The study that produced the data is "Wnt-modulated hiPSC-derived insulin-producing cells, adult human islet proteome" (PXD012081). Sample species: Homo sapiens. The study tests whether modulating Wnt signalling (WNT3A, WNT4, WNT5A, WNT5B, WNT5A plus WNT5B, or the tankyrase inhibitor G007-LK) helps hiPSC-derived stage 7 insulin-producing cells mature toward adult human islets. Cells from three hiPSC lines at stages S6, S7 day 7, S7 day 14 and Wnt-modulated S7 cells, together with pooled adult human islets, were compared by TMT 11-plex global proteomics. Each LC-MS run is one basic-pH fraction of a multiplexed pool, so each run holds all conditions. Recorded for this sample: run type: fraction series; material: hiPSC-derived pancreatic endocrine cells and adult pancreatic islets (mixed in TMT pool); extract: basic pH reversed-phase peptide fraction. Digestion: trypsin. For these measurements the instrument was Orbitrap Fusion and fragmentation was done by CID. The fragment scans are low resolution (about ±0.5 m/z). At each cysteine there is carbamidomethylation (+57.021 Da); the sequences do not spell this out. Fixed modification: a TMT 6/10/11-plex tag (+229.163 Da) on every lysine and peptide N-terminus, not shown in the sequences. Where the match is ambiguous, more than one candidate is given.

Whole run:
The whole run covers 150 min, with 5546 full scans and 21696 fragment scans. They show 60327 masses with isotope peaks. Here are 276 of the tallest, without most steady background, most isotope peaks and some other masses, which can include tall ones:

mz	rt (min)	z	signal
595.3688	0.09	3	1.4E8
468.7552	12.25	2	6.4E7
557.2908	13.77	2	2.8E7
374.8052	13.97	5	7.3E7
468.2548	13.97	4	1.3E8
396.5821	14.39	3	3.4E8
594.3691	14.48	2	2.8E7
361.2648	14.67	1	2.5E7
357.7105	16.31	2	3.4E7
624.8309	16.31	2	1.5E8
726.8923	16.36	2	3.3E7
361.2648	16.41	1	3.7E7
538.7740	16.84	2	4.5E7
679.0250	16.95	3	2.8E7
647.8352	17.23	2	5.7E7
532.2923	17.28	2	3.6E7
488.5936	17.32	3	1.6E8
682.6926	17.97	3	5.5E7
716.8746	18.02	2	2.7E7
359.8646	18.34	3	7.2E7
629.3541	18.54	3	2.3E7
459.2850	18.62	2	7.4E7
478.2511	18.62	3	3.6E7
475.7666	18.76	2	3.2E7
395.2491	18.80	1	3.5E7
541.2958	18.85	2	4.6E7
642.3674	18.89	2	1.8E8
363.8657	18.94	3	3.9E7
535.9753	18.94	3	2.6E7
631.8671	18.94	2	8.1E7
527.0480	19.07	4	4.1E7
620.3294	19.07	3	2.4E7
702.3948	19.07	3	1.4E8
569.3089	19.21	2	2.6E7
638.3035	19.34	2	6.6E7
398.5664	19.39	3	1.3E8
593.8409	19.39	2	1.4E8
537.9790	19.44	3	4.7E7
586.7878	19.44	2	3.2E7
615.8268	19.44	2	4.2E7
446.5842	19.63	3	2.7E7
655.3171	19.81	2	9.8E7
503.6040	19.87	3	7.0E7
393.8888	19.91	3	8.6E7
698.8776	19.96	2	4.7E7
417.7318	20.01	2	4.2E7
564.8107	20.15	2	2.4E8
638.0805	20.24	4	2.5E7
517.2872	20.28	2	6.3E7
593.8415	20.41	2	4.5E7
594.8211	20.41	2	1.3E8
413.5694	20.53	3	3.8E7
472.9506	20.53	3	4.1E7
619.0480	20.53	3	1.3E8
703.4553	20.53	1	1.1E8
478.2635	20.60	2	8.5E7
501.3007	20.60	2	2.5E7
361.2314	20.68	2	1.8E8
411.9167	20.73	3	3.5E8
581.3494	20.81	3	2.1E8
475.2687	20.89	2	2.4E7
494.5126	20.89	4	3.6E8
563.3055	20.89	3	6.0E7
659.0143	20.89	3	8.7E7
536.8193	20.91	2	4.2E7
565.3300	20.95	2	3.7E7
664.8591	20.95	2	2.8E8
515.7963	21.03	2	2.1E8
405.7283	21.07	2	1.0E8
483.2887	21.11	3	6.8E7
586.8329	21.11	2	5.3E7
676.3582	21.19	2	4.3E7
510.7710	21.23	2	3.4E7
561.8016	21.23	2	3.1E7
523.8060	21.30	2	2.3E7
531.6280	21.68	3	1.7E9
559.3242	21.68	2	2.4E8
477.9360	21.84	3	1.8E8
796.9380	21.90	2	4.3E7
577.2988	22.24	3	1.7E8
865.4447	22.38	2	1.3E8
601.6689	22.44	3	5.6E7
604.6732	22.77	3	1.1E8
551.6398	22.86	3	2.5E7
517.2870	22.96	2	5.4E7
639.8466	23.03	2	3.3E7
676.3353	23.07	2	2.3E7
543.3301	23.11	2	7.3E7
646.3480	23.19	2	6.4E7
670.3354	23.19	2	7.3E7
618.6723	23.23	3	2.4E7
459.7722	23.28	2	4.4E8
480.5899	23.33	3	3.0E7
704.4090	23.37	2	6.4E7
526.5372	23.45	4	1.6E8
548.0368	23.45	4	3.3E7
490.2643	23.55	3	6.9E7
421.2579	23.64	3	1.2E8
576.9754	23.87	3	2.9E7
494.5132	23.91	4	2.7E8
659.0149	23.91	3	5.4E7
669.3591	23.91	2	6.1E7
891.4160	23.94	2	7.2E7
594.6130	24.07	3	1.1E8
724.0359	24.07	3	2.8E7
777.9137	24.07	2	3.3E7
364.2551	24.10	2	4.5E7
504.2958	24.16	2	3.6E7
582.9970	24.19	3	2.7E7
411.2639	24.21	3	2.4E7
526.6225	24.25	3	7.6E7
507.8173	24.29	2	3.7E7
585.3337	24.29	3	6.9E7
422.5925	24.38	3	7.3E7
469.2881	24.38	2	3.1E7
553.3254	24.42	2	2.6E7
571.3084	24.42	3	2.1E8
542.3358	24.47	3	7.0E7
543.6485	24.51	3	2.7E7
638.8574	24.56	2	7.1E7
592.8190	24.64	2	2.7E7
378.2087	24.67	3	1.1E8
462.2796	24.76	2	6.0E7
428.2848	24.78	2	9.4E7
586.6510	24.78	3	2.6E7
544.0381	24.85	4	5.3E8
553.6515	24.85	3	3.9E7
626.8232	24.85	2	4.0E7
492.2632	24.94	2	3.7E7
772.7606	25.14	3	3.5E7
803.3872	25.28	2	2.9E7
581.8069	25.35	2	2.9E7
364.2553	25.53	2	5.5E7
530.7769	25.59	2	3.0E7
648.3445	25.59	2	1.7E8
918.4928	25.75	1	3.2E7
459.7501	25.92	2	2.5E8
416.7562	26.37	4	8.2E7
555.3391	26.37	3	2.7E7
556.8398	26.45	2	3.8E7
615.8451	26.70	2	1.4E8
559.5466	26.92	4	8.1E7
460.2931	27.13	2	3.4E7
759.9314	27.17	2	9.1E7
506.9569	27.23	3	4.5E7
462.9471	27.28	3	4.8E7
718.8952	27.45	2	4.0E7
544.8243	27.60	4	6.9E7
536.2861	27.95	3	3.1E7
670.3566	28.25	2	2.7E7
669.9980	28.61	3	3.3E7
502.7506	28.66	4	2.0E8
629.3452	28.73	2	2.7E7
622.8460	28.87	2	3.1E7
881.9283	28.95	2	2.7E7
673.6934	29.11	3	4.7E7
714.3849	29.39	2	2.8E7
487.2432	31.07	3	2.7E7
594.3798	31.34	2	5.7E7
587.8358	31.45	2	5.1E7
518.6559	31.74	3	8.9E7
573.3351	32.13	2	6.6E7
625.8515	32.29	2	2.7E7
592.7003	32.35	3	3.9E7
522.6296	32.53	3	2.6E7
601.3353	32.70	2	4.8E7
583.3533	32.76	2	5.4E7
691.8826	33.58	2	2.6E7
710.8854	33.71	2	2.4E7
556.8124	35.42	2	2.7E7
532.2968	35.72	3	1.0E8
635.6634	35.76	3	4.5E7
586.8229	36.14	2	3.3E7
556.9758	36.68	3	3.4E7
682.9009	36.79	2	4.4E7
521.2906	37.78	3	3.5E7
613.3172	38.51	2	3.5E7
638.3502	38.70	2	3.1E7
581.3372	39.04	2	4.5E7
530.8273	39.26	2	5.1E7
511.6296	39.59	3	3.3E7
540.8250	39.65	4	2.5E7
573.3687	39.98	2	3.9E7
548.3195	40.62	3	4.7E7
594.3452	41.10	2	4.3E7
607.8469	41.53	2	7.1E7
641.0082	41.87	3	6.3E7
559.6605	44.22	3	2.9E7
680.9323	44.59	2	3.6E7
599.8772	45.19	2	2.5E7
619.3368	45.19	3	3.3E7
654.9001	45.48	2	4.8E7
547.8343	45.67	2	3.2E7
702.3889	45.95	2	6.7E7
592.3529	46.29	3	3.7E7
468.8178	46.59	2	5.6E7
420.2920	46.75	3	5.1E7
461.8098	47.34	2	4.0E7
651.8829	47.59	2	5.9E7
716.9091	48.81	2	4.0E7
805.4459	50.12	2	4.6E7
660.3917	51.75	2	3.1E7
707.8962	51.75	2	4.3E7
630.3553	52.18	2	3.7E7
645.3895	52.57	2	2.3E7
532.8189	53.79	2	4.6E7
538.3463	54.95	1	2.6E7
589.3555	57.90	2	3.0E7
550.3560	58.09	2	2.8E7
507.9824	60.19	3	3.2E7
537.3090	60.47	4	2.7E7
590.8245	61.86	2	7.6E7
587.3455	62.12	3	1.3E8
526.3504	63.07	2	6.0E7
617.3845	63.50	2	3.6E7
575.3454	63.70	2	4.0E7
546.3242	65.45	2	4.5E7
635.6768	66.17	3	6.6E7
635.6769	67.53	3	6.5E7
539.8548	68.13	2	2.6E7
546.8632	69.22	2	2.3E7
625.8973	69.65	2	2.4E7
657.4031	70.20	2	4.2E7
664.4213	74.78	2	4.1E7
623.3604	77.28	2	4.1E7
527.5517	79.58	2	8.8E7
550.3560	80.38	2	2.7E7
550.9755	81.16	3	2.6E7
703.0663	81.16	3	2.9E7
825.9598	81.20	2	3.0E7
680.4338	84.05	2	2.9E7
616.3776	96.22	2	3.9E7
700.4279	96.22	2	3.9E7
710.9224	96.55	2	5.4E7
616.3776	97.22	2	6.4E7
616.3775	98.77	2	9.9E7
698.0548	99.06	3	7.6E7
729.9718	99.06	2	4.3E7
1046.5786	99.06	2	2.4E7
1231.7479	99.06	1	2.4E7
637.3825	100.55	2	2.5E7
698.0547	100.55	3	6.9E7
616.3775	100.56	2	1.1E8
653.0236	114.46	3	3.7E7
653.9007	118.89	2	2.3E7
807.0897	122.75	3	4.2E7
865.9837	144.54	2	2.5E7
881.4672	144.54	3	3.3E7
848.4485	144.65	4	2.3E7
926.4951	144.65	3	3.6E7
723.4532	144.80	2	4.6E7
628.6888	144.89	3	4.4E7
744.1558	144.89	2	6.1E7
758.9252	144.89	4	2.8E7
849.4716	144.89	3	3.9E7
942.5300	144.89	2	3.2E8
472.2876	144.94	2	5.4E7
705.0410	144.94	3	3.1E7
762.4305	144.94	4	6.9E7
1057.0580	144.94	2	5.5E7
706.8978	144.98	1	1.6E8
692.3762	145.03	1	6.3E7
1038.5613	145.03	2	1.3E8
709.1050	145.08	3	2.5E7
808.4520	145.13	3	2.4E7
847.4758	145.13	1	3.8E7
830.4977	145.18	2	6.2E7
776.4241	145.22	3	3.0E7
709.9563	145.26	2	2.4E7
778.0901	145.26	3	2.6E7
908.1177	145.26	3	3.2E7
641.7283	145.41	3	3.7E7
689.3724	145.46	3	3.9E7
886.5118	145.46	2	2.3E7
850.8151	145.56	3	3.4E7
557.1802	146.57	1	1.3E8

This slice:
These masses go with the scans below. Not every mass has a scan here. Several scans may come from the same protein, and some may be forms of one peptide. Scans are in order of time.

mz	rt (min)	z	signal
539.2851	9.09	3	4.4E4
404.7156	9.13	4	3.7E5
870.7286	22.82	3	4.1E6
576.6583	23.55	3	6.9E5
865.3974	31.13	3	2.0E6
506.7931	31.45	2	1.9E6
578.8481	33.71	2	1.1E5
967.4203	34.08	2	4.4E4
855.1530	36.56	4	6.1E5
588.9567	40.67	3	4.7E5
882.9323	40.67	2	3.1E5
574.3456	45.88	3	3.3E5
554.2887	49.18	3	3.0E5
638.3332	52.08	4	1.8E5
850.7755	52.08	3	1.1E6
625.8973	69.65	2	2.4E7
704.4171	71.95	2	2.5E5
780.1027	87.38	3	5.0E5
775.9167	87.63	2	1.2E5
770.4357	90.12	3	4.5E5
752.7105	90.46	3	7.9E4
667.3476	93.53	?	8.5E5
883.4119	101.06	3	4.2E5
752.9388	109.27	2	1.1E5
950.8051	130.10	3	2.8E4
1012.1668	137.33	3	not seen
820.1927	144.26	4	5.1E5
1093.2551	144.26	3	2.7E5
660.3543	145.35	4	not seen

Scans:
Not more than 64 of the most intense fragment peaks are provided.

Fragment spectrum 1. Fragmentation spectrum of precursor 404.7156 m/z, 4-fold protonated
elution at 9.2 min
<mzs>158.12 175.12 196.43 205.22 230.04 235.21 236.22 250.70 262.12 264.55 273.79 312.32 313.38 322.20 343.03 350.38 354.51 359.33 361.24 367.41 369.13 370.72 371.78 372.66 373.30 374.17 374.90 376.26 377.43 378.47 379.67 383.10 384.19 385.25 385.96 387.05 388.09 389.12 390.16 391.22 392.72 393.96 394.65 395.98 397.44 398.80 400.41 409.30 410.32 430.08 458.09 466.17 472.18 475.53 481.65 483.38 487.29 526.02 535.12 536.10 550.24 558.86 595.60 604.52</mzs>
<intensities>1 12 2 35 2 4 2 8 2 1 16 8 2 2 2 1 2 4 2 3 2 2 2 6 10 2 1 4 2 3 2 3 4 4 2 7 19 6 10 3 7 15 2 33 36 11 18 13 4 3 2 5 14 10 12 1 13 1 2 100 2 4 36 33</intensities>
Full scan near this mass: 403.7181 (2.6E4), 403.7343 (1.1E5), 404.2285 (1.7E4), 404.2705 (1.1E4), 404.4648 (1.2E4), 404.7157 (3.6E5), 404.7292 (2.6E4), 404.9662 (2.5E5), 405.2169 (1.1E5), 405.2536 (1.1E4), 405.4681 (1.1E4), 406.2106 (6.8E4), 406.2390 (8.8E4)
Hits:
1. GGRPGGFPDHPHR (99%)
Source protein: Pirin (PIR, O00625)
Peaks accounted for:
  175.12 y1
  205.22 y3^2
  250.70 b3^2
  273.79 y4^2
  312.32 y2
  373.30 y10^3
  400.41 prec-18^4
  409.30 y3
  410.32 y3 iso1
  481.65 y8^2 or b12^3
  536.10 b9^2
  558.86 y10^2
  595.60 b10-18^2
  604.52 b10^2

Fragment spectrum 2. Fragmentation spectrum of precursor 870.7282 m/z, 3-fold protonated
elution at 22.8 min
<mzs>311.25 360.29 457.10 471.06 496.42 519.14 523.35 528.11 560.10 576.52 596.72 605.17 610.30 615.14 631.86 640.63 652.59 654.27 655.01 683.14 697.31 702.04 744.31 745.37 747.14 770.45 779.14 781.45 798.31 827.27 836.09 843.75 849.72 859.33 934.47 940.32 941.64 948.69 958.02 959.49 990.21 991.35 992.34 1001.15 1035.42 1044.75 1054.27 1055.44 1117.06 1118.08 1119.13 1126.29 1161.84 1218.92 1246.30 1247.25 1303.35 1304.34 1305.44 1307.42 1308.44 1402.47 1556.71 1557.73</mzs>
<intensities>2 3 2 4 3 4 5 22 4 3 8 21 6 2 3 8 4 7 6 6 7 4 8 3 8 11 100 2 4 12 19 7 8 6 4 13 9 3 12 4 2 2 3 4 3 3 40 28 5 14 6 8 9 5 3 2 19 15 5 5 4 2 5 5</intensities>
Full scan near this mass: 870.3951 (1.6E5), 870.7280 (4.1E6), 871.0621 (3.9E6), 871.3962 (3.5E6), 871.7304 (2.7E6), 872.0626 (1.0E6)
Hits:
1. HEM[Oxidation]TPVNPGVGQCCTSSYANR (99%)
Source protein: Alpha-fetoprotein (AFP, P02771)
Peaks accounted for:
  528.11 b7^2
  605.17 b9^2
  610.30 y5
  654.27 b10^2
  697.31 y6
  744.31 b4
  745.37 b4 iso1
  747.14 b12^2
  779.14 y14^2
  798.31 y7
  836.09 y15^2
  940.32 b6
  1054.27 b7
  1055.44 b7 iso1
  1118.08 y9
  1119.13 y9 iso1
  1161.84 b19^2
  1246.30 y10
  1247.25 y10 iso1
  1303.35 y11
  1304.34 y11 iso1
  1307.42 b10
  1308.44 b10 iso1
  1402.47 y12
  1556.71 y14
  1557.73 y14 iso1

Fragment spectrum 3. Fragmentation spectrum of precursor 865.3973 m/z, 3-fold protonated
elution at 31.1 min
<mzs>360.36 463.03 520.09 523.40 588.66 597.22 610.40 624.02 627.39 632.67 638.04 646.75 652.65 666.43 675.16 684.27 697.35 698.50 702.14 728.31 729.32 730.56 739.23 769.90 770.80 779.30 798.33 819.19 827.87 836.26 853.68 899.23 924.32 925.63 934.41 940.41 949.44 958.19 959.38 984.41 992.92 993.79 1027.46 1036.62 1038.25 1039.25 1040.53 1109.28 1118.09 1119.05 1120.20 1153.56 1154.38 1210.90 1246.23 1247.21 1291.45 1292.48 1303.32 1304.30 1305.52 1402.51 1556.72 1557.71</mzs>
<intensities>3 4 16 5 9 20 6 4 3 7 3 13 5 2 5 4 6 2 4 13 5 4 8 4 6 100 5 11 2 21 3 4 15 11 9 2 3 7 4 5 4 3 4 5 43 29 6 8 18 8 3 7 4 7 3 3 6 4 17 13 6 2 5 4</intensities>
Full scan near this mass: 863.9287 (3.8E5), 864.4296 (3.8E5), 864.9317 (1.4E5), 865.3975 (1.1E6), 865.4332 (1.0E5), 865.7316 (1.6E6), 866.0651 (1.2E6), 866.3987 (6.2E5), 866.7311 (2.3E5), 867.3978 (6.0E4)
Against scan 2, this peptide measures about 15.99 Da lighter. The peaks in common include that scan's y6, y7, y10, y11, y12, y14^2 and y15^2. Moved by the same mass, divided by the ion's charge: that scan's b4 to 728.31, b6 to 924.32, b7 to 1038.25, b7^2 to 520.09, b9^2 to 597.22.
Hits:
1. HEMTPVNPGVGQCCTSSYANR (99%)
Source protein: Alpha-fetoprotein (AFP, P02771)
Peaks accounted for:
  520.09 b7^2
  597.22 b9^2
  646.75 b10^2
  697.35 y6
  698.50 y6 iso1
  728.31 b4
  729.32 b4 iso1
  739.23 b12^2
  779.30 y14^2
  798.33 y7
  819.19 b13^2
  836.26 y15^2
  924.32 b6
  934.41 y17^2
  949.44 b15^2
  958.19 y8
  959.38 y8 iso1
  992.92 b16^2
  1038.25 b7
  1039.25 b7 iso1
  1109.28 b18-17^2 or b18-18^2
  1118.09 b18^2 or y9
  1153.56 b19^2
  1246.23 y10
  1247.21 y10 iso1
  1291.45 b10
  1292.48 b10 iso1
  1303.32 y11
  1304.30 y11 iso1
  1402.51 y12

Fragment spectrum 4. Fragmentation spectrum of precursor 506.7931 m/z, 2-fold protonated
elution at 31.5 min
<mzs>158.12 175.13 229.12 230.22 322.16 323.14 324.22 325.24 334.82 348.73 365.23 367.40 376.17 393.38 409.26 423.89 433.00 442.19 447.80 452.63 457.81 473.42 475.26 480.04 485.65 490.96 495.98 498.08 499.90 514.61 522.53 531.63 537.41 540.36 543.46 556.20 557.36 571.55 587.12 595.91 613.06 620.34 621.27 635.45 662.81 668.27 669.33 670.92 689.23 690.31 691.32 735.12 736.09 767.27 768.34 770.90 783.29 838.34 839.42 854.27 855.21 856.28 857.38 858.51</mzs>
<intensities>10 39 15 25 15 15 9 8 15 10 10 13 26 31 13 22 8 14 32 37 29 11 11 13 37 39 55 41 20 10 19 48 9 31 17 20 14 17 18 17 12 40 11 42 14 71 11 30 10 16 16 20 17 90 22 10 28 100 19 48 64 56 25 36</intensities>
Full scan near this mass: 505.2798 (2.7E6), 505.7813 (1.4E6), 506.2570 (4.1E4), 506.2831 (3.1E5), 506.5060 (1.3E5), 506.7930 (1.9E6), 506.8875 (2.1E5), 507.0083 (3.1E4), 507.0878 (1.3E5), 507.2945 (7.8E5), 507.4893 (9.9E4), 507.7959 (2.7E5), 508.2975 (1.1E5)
Hits:
1. YGVAAFR (35%)
Source protein: Regulator of G-protein signaling 8 (RGS8, P57771), if the peptide is right
Peaks accounted for:
  158.12 y1-17
  175.13 y1
  322.16 y2
  365.23 a1
  376.17 y3-17
  393.38 y3 or b1
  498.08 prec-18^2
  620.34 y6
  621.27 y6 iso1
  838.34 b6
  839.42 b6 iso1

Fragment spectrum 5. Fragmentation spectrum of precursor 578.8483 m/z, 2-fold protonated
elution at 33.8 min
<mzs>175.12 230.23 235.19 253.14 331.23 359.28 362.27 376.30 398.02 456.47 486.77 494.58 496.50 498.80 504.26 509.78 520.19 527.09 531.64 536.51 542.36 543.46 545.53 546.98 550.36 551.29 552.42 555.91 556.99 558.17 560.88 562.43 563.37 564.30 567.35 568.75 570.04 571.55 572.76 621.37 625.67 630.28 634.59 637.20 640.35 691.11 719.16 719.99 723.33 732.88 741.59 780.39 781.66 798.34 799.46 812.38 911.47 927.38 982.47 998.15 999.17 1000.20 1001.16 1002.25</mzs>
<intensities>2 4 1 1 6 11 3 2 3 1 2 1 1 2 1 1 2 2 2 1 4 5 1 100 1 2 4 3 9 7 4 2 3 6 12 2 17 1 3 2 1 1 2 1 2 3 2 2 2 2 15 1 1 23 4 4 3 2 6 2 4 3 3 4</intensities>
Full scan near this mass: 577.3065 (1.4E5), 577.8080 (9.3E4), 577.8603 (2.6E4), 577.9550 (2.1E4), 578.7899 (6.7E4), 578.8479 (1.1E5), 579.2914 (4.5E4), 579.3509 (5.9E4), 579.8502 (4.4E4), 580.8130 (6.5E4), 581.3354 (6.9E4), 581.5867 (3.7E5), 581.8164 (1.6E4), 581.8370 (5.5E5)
Hits:
1. EPALTAVAR (99%)
Source protein: Isoform 2 of Interferon regulatory factor 2-binding protein 2 (IRF2BP2, Q7Z5L9-2)
Peaks accounted for:
  331.23 a1
  359.28 b1
  570.04 prec-18^2
  640.35 b4
  741.59 b5
  798.34 y8
  799.46 y8 iso1
  812.38 b6
  911.47 b7
  982.47 b8

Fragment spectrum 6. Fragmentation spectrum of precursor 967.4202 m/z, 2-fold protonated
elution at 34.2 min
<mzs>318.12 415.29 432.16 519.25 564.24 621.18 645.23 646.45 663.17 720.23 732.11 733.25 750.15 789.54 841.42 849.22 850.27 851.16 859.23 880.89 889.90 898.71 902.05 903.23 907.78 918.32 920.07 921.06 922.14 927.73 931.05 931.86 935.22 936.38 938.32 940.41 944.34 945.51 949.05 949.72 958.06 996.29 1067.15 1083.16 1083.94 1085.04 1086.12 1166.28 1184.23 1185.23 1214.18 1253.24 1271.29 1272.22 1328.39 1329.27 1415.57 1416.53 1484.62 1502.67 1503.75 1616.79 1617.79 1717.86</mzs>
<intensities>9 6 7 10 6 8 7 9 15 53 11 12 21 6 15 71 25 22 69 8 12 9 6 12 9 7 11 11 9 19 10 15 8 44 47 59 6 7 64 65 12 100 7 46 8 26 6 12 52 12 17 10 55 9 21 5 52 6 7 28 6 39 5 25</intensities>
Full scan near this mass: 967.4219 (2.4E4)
Hits:
1. SCSGVEFSTSGHAYTD (90%)
Source protein: Non-selective voltage-gated ion channel VDAC3 (VDAC3, Q9Y277)
Peaks accounted for:
  564.24 b3
  621.18 b4
  645.23 y6-18
  663.17 y6
  720.23 b5
  732.11 y7-18
  733.25 b12^2 or y7-17
  750.15 y7
  849.22 b6
  850.27 b6 iso1
  920.07 y9-18
  938.32 y9
  958.06 prec-18^2
  996.29 b7
  1067.15 y10-18
  1083.16 b8
  1085.04 y10
  1086.12 y10 iso1
  1166.28 b9-18
  1184.23 b9
  1185.23 b9 iso1
  1214.18 y11
  1253.24 b10-18
  1271.29 b10
  1272.22 b10 iso1
  1328.39 b11
  1329.27 b11 iso1

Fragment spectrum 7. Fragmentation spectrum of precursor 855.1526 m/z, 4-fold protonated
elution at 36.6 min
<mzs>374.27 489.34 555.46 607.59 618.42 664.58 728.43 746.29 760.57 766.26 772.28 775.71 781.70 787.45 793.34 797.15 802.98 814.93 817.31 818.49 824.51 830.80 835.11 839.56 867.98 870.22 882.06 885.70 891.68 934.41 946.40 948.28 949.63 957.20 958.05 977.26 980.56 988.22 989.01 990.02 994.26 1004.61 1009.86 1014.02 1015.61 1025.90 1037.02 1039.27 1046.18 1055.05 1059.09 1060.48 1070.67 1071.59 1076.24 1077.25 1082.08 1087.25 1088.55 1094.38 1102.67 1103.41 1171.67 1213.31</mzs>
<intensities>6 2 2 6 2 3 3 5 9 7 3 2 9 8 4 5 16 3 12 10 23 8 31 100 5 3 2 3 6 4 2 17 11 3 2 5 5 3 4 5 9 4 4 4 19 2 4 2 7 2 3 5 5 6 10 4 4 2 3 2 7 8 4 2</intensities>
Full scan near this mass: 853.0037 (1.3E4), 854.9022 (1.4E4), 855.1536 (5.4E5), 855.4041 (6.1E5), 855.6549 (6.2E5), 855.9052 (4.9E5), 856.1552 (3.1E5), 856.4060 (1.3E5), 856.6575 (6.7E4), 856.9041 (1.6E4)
Hits:
1. LLVSM[Oxidation]CQGNRDENQSINHQMAQEDAQR (99%)
Source protein: Annexin A7 (ANXA7, P20073)
Peaks accounted for:
  489.34 y4
  555.46 b3
  746.29 y6
  760.57 b11^2
  781.70 b18^3
  817.31 y7
  882.06 b13^2
  948.28 y8
  1015.61 b24^3
  1060.48 b7-17
  1103.41 b17^2

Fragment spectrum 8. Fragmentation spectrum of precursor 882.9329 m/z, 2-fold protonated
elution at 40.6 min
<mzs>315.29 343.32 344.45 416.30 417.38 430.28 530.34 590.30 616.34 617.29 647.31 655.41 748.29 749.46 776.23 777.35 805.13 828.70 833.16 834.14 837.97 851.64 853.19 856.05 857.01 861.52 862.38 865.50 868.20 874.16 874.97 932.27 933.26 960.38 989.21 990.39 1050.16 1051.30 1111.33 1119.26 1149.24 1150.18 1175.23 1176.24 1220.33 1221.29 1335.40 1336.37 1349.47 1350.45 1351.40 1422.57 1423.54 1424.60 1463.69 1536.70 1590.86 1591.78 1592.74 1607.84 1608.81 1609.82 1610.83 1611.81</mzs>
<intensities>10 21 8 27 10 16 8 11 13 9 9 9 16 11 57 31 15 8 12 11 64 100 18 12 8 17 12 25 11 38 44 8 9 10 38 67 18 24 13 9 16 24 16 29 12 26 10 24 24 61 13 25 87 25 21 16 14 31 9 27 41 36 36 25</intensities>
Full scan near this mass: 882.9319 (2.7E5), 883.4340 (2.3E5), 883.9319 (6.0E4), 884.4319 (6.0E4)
Hits:
1. LSCGEGGCVAELQR (99%)
Source protein: Zinc finger protein 292 (ZNF292, O60281)
Peaks accounted for:
  315.29 a1
  343.32 b1
  416.30 y3
  417.38 y3 iso1
  430.28 b2
  590.30 b3
  616.34 y5
  647.31 b4
  748.29 a5
  776.23 b5
  777.35 b5 iso1
  805.13 a6
  833.16 b6
  874.16 prec-18^2
  932.27 y8
  989.21 y9
  1050.16 b8
  1149.24 b9
  1175.23 y11
  1220.33 b10
  1335.40 y12
  1349.47 b11
  1422.57 y13

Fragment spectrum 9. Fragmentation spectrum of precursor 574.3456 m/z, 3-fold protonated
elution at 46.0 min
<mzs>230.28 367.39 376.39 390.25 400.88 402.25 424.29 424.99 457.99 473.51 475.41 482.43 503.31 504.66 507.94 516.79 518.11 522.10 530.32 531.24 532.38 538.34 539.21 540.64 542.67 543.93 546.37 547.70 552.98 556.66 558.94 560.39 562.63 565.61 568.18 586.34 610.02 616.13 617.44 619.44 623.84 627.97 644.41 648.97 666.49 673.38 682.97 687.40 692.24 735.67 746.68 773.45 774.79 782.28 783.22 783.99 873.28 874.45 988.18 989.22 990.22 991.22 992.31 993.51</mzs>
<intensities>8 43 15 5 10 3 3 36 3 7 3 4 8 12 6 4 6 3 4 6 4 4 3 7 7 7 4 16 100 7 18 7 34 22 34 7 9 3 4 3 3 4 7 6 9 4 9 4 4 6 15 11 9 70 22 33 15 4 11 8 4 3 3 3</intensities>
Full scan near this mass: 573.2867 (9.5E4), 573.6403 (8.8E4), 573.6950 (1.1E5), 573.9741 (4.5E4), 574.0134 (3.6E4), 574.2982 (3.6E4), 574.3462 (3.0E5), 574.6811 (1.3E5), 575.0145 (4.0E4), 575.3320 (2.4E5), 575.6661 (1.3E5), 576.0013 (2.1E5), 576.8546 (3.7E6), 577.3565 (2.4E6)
Hits:
1. CLALADDKK (99%)
Source protein: Core histone macro-H2A.1 (MACROH2A1, O75367)
Peaks accounted for:
  367.39 y2^2
  376.39 y1
  390.25 b1
  424.99 y3^2
  482.43 y4^2
  503.31 b2
  568.18 prec-18^3
  610.02 y7^2
  666.49 y8^2
  673.38 b8^2
  687.40 b4
  873.28 b6
  874.45 b6 iso1

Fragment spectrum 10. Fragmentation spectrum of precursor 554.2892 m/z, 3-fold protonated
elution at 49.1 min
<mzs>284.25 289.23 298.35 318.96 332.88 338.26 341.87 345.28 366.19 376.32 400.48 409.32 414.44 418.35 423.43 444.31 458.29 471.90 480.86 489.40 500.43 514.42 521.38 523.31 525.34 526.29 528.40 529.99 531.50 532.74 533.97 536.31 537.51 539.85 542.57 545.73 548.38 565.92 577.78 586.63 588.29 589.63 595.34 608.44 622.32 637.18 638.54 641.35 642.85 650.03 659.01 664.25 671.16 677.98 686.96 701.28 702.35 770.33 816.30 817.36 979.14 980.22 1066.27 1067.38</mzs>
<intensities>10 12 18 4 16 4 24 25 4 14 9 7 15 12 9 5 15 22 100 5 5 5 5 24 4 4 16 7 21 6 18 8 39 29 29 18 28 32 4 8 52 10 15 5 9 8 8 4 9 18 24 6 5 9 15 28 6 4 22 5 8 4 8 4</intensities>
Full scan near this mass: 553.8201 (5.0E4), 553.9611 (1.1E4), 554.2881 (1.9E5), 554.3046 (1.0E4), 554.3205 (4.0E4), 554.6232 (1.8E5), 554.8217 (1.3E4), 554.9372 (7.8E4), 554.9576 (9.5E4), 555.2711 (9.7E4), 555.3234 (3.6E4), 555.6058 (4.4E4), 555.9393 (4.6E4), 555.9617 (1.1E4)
Hits:
1. DLHSYDLGIENR (99%)
Source protein: Isocitrate dehydrogenase [NADP] cytoplasmic (IDH1, O75874)
Peaks accounted for:
  289.23 y2
  298.35 b3^2
  341.87 b4^2
  345.28 b1
  418.35 y3
  423.43 b5^2
  458.29 b2
  471.90 b6-18^2
  480.86 b6^2
  528.40 b7-18^2
  531.50 y4
  533.97 y9^2
  537.51 b7^2
  548.38 prec-18^3
  565.92 b8^2
  588.29 y5
  595.34 b3
  622.32 b9^2
  659.01 y11^2
  677.98 b10-18^2
  686.96 b10^2
  701.28 y6
  702.35 y6 iso1
  816.30 y7
  817.36 y7 iso1

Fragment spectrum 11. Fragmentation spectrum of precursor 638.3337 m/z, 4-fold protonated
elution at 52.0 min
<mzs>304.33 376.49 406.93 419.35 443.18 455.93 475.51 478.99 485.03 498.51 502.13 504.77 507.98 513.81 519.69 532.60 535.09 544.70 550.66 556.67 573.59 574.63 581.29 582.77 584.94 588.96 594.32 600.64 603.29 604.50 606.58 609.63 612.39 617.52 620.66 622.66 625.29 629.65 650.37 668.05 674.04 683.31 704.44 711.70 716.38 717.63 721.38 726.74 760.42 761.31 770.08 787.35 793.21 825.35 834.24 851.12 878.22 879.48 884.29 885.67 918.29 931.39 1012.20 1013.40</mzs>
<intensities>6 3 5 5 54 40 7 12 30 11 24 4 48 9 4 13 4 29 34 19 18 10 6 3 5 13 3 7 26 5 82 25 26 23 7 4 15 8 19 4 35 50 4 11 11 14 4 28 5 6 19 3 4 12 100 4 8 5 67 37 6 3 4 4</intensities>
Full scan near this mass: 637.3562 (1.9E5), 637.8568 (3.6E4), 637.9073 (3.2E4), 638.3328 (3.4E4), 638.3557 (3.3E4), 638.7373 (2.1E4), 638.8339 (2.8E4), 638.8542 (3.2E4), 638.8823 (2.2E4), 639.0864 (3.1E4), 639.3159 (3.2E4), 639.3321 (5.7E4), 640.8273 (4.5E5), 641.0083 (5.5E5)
Hits:
1. KTDDVEAM[Oxidation]SSQPALALDER (99%)
Source protein: Microtubule-associated protein 1B (MAP1B, P46821)
Peaks accounted for:
  304.33 y2
  419.35 y3
  550.66 y10^2
  603.29 y5
  609.63 b7^2
  683.31 b8^2
  716.38 y6
  717.63 b9-18^2
  726.74 b9^2
  770.08 b10^2
  787.35 y7
  834.24 b11^2
  884.29 y8

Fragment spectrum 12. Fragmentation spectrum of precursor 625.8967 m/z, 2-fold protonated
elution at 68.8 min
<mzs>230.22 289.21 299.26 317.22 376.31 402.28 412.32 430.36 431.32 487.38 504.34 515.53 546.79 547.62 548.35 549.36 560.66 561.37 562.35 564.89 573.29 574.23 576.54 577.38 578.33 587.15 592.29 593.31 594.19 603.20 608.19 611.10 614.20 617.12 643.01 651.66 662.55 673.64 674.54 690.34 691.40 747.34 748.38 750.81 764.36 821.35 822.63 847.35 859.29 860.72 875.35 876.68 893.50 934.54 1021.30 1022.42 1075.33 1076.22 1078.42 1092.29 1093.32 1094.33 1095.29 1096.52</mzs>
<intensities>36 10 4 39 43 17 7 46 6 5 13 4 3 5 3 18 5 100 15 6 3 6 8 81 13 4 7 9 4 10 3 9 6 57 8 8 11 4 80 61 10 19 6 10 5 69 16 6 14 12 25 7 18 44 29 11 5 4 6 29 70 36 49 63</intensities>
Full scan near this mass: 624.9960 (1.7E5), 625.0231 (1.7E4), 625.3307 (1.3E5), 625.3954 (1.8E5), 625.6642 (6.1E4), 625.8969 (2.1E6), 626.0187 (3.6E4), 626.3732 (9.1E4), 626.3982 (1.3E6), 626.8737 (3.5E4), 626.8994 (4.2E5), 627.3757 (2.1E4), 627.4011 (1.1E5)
Hits:
1. SLFLGQK (99%)
Source protein: Core histone macro-H2A.1 (MACROH2A1, O75367)
Peaks accounted for:
  289.21 a1
  317.22 b1
  376.31 y1
  402.28 a2
  412.32 b2-18
  430.36 b2
  431.32 b2 iso1
  487.38 y2-17
  504.34 y2
  549.36 a3
  561.37 y3
  562.35 y3 iso1
  577.38 b3
  578.33 b3 iso1
  617.12 prec-18^2
  662.55 a4
  674.54 y4
  690.34 b4
  691.40 b4 iso1
  747.34 b5
  748.38 b5 iso1
  821.35 y5
  875.35 b6
  934.54 y6

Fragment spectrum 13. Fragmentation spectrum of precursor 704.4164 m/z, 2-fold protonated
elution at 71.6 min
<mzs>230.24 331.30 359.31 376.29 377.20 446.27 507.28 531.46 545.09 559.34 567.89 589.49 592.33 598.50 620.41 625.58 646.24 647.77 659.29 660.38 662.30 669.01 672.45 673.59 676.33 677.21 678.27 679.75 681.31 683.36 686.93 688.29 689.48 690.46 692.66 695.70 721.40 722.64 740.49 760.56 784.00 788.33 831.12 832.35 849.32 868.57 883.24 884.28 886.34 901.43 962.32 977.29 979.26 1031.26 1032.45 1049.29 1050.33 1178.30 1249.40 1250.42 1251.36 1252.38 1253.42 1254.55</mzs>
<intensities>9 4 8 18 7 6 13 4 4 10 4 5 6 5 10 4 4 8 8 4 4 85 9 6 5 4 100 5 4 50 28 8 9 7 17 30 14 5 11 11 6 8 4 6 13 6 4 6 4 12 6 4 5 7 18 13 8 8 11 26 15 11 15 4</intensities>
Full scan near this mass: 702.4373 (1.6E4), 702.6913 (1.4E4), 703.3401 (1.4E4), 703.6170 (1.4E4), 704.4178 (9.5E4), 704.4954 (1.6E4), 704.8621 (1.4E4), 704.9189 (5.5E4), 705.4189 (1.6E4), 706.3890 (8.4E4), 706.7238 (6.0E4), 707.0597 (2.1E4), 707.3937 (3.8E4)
Hits:
1. ESLQTLMK (99%)
Source protein: Mediator of RNA polymerase II transcription subunit 29 (MED29, Q9NX70)
Peaks accounted for:
  331.30 a1
  359.31 b1 or y1-17
  376.29 y1
  446.27 b2
  507.28 y2
  531.46 a3
  559.34 b3
  620.41 y3
  659.29 a4
  721.40 y4
  788.33 b5
  832.35 y5-17
  849.32 y5
  901.43 b6
  1032.45 b7

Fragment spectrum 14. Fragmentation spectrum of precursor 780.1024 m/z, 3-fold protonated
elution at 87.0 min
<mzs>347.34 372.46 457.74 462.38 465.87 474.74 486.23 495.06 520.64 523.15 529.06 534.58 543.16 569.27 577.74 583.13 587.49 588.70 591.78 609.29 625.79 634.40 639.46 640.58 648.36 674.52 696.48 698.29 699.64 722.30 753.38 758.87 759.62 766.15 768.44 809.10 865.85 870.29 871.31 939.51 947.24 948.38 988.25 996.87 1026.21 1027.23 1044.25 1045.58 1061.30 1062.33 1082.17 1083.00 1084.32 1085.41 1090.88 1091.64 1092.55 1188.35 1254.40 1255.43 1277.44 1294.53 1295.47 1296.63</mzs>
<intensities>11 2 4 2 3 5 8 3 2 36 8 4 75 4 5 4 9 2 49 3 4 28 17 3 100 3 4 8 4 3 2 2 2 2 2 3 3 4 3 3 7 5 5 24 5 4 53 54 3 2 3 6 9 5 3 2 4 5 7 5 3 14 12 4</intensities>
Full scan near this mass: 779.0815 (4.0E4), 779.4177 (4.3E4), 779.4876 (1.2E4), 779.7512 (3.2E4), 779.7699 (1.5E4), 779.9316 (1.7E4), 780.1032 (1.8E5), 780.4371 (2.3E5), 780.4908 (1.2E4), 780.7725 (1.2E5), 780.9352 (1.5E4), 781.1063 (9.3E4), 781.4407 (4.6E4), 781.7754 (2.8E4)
Hits:
1. KPTQGNPLPPQIFN[Deamidated]GDR (98%)
Source protein: SH3 domain-binding glutamic acid-rich-like protein 2 (SH3BGRL2, Q9UJC5)
Peaks accounted for:
  486.23 b5^2
  523.15 y9^2
  543.16 b6^2
  591.78 b7^2
  639.46 b8-17^2
  648.36 b8^2
  947.24 y8
  948.38 y8 iso1
  996.87 b14^2
  1044.25 y9
  1084.32 b6
  1085.41 b6 iso1
  1254.40 y11
  1255.43 y11 iso1
  1294.53 b8
  1295.47 b8 iso1

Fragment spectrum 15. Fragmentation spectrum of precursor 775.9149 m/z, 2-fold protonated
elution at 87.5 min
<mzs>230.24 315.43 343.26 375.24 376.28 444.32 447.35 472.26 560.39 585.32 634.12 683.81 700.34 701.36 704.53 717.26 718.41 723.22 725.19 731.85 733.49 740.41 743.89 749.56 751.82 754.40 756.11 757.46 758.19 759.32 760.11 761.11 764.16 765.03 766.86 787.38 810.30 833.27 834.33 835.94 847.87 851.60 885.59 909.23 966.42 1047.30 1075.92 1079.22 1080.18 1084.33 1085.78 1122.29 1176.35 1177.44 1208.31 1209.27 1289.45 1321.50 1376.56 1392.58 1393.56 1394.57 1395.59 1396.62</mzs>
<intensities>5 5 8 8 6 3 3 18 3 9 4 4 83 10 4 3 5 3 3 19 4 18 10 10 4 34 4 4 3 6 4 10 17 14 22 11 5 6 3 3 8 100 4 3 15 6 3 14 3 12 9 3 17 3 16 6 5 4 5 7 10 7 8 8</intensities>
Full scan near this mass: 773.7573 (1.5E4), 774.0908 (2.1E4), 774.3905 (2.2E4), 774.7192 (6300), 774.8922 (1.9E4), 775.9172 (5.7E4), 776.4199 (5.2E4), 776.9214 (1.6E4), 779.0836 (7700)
Hits:
1. IEIDSPYEISR (99%)
Source protein: Dolichyl-diphosphooligosaccharide--protein glycosyltransferase subunit 1 (RPN1, P04843)
Peaks accounted for:
  343.26 b1
  375.24 y3
  444.32 a2
  472.26 b2
  585.32 b3
  700.34 b4
  701.36 b4 iso1
  759.32 a5
  764.16 y6
  766.86 prec-18^2
  787.38 b5
  833.27 y7-18
  851.60 y7
  966.42 y8
  1047.30 b7
  1079.22 y9
  1080.18 y9 iso1
  1176.35 b8
  1177.44 b8 iso1
  1208.31 y10
  1209.27 y10 iso1
  1289.45 b9
  1376.56 b10

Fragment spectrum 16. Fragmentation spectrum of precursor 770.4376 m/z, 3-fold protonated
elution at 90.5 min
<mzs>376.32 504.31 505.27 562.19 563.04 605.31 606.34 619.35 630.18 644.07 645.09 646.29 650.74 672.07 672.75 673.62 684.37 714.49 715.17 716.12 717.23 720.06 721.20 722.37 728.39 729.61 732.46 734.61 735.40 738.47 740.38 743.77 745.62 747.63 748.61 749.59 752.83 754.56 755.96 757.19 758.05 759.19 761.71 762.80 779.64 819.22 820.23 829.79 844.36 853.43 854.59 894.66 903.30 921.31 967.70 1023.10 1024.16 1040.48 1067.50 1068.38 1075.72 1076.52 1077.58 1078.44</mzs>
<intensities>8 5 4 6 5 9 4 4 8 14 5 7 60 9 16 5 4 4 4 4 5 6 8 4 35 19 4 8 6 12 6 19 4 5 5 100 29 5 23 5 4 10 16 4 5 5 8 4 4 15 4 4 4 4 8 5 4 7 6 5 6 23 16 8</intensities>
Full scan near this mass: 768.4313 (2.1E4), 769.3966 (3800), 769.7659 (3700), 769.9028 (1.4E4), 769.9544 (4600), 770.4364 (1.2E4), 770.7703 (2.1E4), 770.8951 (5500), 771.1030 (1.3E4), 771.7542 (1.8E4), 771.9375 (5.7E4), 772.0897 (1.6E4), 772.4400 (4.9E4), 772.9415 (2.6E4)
Hits:
1. YKVCNYGLTFTQK (99%)
Source protein: Non-selective voltage-gated ion channel VDAC3 (VDAC3, Q9Y277)
Peaks accounted for:
  376.32 y1
  504.31 y2
  605.31 y3
  606.34 y3 iso1
  644.07 b6^2
  650.74 y9^2
  672.75 b7^2
  732.46 b2-18
  853.43 y5
  854.59 y5 iso1
  967.70 b12^2

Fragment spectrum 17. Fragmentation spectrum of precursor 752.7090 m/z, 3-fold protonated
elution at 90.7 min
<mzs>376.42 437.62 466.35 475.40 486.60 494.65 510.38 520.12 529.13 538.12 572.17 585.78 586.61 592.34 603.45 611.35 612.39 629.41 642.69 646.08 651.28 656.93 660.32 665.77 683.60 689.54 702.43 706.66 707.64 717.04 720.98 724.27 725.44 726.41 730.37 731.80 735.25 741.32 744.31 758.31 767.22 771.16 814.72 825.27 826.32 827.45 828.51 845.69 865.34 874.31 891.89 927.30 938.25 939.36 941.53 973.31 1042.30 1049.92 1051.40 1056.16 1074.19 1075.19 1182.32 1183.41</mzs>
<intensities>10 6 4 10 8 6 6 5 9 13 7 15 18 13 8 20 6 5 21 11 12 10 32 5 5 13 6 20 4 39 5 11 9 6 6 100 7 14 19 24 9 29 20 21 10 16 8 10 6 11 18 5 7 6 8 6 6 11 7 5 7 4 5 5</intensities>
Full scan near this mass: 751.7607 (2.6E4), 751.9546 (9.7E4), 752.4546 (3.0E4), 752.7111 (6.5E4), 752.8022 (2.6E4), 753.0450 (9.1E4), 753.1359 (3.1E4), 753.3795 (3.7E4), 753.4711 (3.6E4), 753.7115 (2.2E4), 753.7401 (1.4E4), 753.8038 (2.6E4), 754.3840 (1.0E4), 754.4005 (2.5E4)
Hits:
1. VHYEN[Deamidated]NSPFLTITSM[Oxidation]TR (45%)
2. VHYENN[Deamidated]SPFLTITSM[Oxidation]TR (45%)
The doubt is over which residue is modified.
Source protein: Dolichyl-diphosphooligosaccharide--protein glycosyltransferase subunit 1 (RPN1, P04843)
Peaks accounted for (best match):
  466.35 b2
  586.61 b8^2
  611.35 y5 or b3-18
  629.41 b3
  724.27 y6
  758.31 b4
  767.22 b11^2
  825.27 y7
  826.32 y7 iso1
  874.31 b13^2

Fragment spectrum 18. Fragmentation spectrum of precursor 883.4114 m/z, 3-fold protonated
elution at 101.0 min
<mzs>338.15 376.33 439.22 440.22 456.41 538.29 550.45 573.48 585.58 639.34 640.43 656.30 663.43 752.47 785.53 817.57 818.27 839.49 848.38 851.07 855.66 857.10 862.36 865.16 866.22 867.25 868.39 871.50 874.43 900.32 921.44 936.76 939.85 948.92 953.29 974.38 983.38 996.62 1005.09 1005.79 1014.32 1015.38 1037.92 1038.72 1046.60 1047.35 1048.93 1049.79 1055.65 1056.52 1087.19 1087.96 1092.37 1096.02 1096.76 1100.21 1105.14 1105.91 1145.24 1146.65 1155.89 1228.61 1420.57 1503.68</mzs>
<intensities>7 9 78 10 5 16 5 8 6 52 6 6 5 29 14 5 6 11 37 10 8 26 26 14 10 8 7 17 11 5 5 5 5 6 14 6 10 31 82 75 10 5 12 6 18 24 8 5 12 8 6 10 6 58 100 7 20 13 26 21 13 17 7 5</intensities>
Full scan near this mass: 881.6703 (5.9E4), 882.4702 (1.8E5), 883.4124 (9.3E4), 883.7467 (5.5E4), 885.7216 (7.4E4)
Hits:
1. LIEAEDN[Deamidated]MNCQM[Oxidation]SNITVTYR (55%)
2. LIEAEDNMN[Deamidated]CQM[Oxidation]SNITVTYR (40%)
The doubt is over which residue is modified.
Source protein: Small nuclear ribonucleoprotein Sm D3 (SNRPD3, P62318)
Peaks accounted for (best match):
  338.15 y2
  439.22 y3
  440.22 y3 iso1
  456.41 b2
  538.29 y4
  585.58 b3
  639.34 y5
  640.43 y5 iso1
  656.30 b4
  752.47 y6
  785.53 b5
  817.57 y13^2
  839.49 b12-18^2
  848.38 b12^2
  939.85 b14-18^2
  948.92 b14^2
  996.62 b15-18^2 or y16^2
  1005.79 b15^2
  1087.96 y18-18^2
  1096.76 y18^2 or b17-18^2
  1146.65 b8
  1155.89 b18^2
  1228.61 y10
  1420.57 b10

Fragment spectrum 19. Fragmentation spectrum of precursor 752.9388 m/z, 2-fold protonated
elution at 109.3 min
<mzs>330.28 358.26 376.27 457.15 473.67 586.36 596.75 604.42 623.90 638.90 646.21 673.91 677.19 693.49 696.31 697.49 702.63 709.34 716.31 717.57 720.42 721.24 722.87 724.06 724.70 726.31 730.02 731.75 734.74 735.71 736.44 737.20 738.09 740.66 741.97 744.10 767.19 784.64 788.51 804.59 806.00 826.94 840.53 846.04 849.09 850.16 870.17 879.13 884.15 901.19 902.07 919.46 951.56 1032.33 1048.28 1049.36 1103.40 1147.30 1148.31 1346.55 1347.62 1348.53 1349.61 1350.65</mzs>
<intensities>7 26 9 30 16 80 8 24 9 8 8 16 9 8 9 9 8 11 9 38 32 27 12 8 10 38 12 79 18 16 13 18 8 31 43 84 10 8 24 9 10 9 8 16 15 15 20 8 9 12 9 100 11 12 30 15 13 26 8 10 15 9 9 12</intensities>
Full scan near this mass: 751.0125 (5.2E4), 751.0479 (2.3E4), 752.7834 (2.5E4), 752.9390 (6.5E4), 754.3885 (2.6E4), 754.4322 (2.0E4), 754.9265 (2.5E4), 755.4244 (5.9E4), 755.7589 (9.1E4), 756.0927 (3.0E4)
Hits:
1. QVFISDIALNR (99%)
Source protein: Inhibitor of Bruton tyrosine kinase (IBTK, Q9P2D0)
Peaks accounted for:
  330.28 a1
  358.26 b1
  457.15 b2
  586.36 y5
  604.42 b3
  717.57 b4
  744.10 prec-18^2
  788.51 y7
  804.59 b5
  919.46 b6
  1048.28 y9
  1049.36 y9 iso1

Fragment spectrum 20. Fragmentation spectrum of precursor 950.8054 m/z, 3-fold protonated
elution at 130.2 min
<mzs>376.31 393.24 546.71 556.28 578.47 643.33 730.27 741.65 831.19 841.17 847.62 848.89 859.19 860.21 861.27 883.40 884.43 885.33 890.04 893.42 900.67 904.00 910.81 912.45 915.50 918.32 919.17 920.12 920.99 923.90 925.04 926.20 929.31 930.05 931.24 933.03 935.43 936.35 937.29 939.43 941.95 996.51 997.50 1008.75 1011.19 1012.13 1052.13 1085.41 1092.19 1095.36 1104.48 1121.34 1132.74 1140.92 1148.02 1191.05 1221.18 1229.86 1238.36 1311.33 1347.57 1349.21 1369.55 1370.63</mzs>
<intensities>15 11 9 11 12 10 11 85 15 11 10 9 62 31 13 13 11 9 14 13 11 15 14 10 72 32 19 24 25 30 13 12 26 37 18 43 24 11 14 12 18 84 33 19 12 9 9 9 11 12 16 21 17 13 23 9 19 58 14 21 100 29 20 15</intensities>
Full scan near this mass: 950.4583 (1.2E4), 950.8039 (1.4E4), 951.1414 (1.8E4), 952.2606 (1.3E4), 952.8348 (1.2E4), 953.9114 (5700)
Hits:
1. YYSSEPQAVDFLECAEEARK (99%)
Source protein: Plasminogen activator inhibitor 2 (SERPINB2, P05120)
Peaks accounted for:
  376.31 y1
  393.24 b1
  546.71 y7^2
  556.28 b2
  643.33 b3
  730.27 b4
  741.65 y10^2
  841.17 b5-18
  859.19 b5
  860.21 b5 iso1
  996.51 y15^2
  1104.48 y17^2
  1148.02 y18^2
  1229.86 y19^2
  1238.36 b19^2
  1369.55 b10
  1370.63 b10 iso1

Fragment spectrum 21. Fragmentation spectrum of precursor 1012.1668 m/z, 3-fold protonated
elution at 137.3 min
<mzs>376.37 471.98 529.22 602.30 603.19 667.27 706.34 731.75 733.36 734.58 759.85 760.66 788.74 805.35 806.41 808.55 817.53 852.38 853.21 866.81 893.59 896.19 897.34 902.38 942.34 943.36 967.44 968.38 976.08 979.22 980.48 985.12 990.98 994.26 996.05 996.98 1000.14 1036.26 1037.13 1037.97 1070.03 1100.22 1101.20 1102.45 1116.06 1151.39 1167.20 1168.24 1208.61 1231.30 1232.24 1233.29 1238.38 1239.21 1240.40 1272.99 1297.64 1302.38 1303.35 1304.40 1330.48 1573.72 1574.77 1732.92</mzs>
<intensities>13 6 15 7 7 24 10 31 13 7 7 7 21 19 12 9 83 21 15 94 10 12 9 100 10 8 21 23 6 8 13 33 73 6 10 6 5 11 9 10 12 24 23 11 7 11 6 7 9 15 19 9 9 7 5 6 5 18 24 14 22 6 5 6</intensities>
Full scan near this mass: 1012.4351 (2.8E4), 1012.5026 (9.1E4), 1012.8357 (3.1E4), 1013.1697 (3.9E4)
Hits:
1. VTYLVHN[Deamidated]FEEGGGVAMGM[Oxidation]YNQDK (80%)
Source protein: Isocitrate dehydrogenase [NADP] cytoplasmic (IDH1, O75874), if the peptide is right
Peaks accounted for:
  471.98 b6^2
  529.22 b7^2
  602.30 y3-17
  667.27 b9^2
  706.34 b4
  731.75 b10^2
  733.36 y4
  760.66 b11^2
  788.74 b12^2
  805.35 b5
  806.41 b5 iso1
  817.53 b13^2
  866.81 b14^2
  893.59 b15-18^2
  896.19 y5
  902.38 b15^2
  942.34 b6
  968.38 b16^2
  980.48 y16-18^2
  1037.97 y17-18^2
  1070.03 b18^2
  1100.22 y7
  1151.39 b19^2
  1208.61 b20^2
  1231.30 y8
  1272.99 b21^2
  1302.38 y9
  1303.35 y21^2
  1330.48 b22^2
  1732.92 b14

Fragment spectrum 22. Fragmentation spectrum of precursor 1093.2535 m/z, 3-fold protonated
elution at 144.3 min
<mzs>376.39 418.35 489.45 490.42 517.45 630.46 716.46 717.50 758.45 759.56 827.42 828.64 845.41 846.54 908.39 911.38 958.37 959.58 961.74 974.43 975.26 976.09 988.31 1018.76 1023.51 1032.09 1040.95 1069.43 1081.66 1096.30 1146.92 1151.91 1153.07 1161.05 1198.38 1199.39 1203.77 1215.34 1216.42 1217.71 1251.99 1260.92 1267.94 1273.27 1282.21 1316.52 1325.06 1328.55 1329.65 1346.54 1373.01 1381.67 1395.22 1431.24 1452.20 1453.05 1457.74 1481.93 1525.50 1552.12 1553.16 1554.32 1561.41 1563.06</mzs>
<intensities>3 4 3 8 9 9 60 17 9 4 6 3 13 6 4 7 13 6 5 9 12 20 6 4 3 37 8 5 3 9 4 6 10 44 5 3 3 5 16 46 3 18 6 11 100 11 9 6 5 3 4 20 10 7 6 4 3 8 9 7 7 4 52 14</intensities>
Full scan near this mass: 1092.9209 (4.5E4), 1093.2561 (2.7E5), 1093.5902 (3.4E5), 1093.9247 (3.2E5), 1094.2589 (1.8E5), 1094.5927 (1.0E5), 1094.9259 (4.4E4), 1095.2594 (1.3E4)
Hits:
1. STVLQSELESCKELQELEPENK (99%)
Source protein: Geranylgeranyl transferase type-2 subunit alpha (RABGGTA, Q92696)
Peaks accounted for:
  376.39 y1
  418.35 b2
  490.42 y2
  517.45 b3
  630.46 b4
  716.46 y4
  717.50 y4 iso1
  758.45 b5
  759.56 b5 iso1
  845.41 y5 or b6
  958.37 y6
  974.43 b7
  975.26 b13^2
  1096.30 y14^2 or b15^2
  1153.07 y15^2
  1161.05 b16^2
  1216.42 b9
  1260.92 y17^2
  1325.06 y18^2
  1328.55 y9
  1329.65 y9 iso1
  1381.67 y19^2
  1395.22 b20^2
  1457.74 y10

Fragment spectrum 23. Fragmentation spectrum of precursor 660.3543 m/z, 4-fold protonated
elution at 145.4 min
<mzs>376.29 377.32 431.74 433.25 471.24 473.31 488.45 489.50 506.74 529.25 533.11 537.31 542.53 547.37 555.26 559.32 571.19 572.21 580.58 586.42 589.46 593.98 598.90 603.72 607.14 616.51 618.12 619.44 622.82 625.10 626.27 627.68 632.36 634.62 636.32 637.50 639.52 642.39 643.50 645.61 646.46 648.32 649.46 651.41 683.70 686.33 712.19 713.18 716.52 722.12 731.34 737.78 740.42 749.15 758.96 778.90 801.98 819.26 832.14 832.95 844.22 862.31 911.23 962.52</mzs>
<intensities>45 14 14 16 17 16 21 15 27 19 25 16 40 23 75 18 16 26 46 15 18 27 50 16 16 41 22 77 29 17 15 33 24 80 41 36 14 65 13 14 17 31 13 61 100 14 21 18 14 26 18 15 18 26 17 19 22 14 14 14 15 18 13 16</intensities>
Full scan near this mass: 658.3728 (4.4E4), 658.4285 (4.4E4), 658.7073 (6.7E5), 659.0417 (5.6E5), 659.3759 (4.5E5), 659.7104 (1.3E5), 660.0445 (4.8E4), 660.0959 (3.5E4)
Hits:
1. NSGMPPGAAAIAVLPVTLDTPM[Oxidation]NR (99%)
Source protein: Dihydropteridine reductase (QDPR, P09417)
Peaks accounted for:
  471.24 b3-17 or b8^2
  533.11 y4
  580.58 y10^2
  619.44 b4
  634.62 b12^2
  683.70 b13^2
  686.33 y12^2
  722.12 y13^2
  740.42 b14^2
  749.15 y6
  862.31 y7

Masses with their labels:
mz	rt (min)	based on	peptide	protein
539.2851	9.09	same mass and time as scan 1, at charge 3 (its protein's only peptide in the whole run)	GGRPGGFPDHPHR	PIR (rests on one peptide)
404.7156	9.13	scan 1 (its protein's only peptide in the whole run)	GGRPGGFPDHPHR	PIR (rests on one peptide)
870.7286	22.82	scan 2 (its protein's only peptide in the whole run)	HEM[Oxidation]TPVNPGVGQCCTSSYANR	AFP (rests on one peptide)
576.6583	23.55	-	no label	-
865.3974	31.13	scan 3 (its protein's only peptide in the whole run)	HEMTPVNPGVGQCCTSSYANR	AFP (rests on one peptide)
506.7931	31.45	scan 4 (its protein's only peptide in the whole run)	YGVAAFR (only a guess)	RGS8, if the peptide is right (rests on one peptide)
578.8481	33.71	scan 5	EPALTAVAR	IRF2BP2
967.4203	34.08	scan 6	SCSGVEFSTSGHAYTD	VDAC3
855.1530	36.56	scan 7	LLVSM[Oxidation]CQGNRDENQSINHQMAQEDAQR	ANXA7
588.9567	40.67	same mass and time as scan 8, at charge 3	LSCGEGGCVAELQR	ZNF292
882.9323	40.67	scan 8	LSCGEGGCVAELQR	ZNF292
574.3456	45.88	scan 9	CLALADDKK	MACROH2A1
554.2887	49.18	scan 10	DLHSYDLGIENR	IDH1
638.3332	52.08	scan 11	KTDDVEAM[Oxidation]SSQPALALDER	MAP1B
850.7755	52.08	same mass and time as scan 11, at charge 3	KTDDVEAM[Oxidation]SSQPALALDER	MAP1B
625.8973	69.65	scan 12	SLFLGQK	MACROH2A1
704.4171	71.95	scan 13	ESLQTLMK	MED29
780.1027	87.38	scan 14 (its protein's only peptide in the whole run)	KPTQGNPLPPQIFN[Deamidated]GDR	SH3BGRL2 (rests on one peptide)
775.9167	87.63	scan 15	IEIDSPYEISR	RPN1
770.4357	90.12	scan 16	YKVCNYGLTFTQK	VDAC3
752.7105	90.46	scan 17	VHYEN[Deamidated]NSPFLTITSM[Oxidation]TR (site uncertain)	RPN1
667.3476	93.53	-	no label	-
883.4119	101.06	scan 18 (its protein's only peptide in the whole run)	LIEAEDN[Deamidated]MNCQM[Oxidation]SNITVTYR (site uncertain)	SNRPD3 (rests on one peptide)
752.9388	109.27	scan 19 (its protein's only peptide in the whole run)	QVFISDIALNR	IBTK (rests on one peptide)
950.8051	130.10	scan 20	YYSSEPQAVDFLECAEEARK	SERPINB2
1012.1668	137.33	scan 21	VTYLVHN[Deamidated]FEEGGGVAMGM[Oxidation]YNQDK (uncertain)	IDH1, if the peptide is right
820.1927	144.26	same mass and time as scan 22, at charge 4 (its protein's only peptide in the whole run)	STVLQSELESCKELQELEPENK	RABGGTA (rests on one peptide)
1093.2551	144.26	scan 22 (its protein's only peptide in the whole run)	STVLQSELESCKELQELEPENK	RABGGTA (rests on one peptide)
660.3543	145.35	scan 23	NSGMPPGAAAIAVLPVTLDTPM[Oxidation]NR	QDPR

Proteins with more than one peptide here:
- Scans 6 and 16: 2 peptides of Non-selective voltage-gated ion channel VDAC3 (VDAC3, Q9Y277). These scans cover residues 35-50 and 62-74 of its 283 residues.
- Scans 9 and 12: 2 peptides of Core histone macro-H2A.1 (MACROH2A1, O75367). These scans cover residues 190-196 and 294-302 of its 369 residues.
- Scans 15 and 17: 2 peptides of Dolichyl-diphosphooligosaccharide--protein glycosyltransferase subunit 1 (RPN1, P04843). These scans cover residues 216-232 and 381-391 of its 607 residues.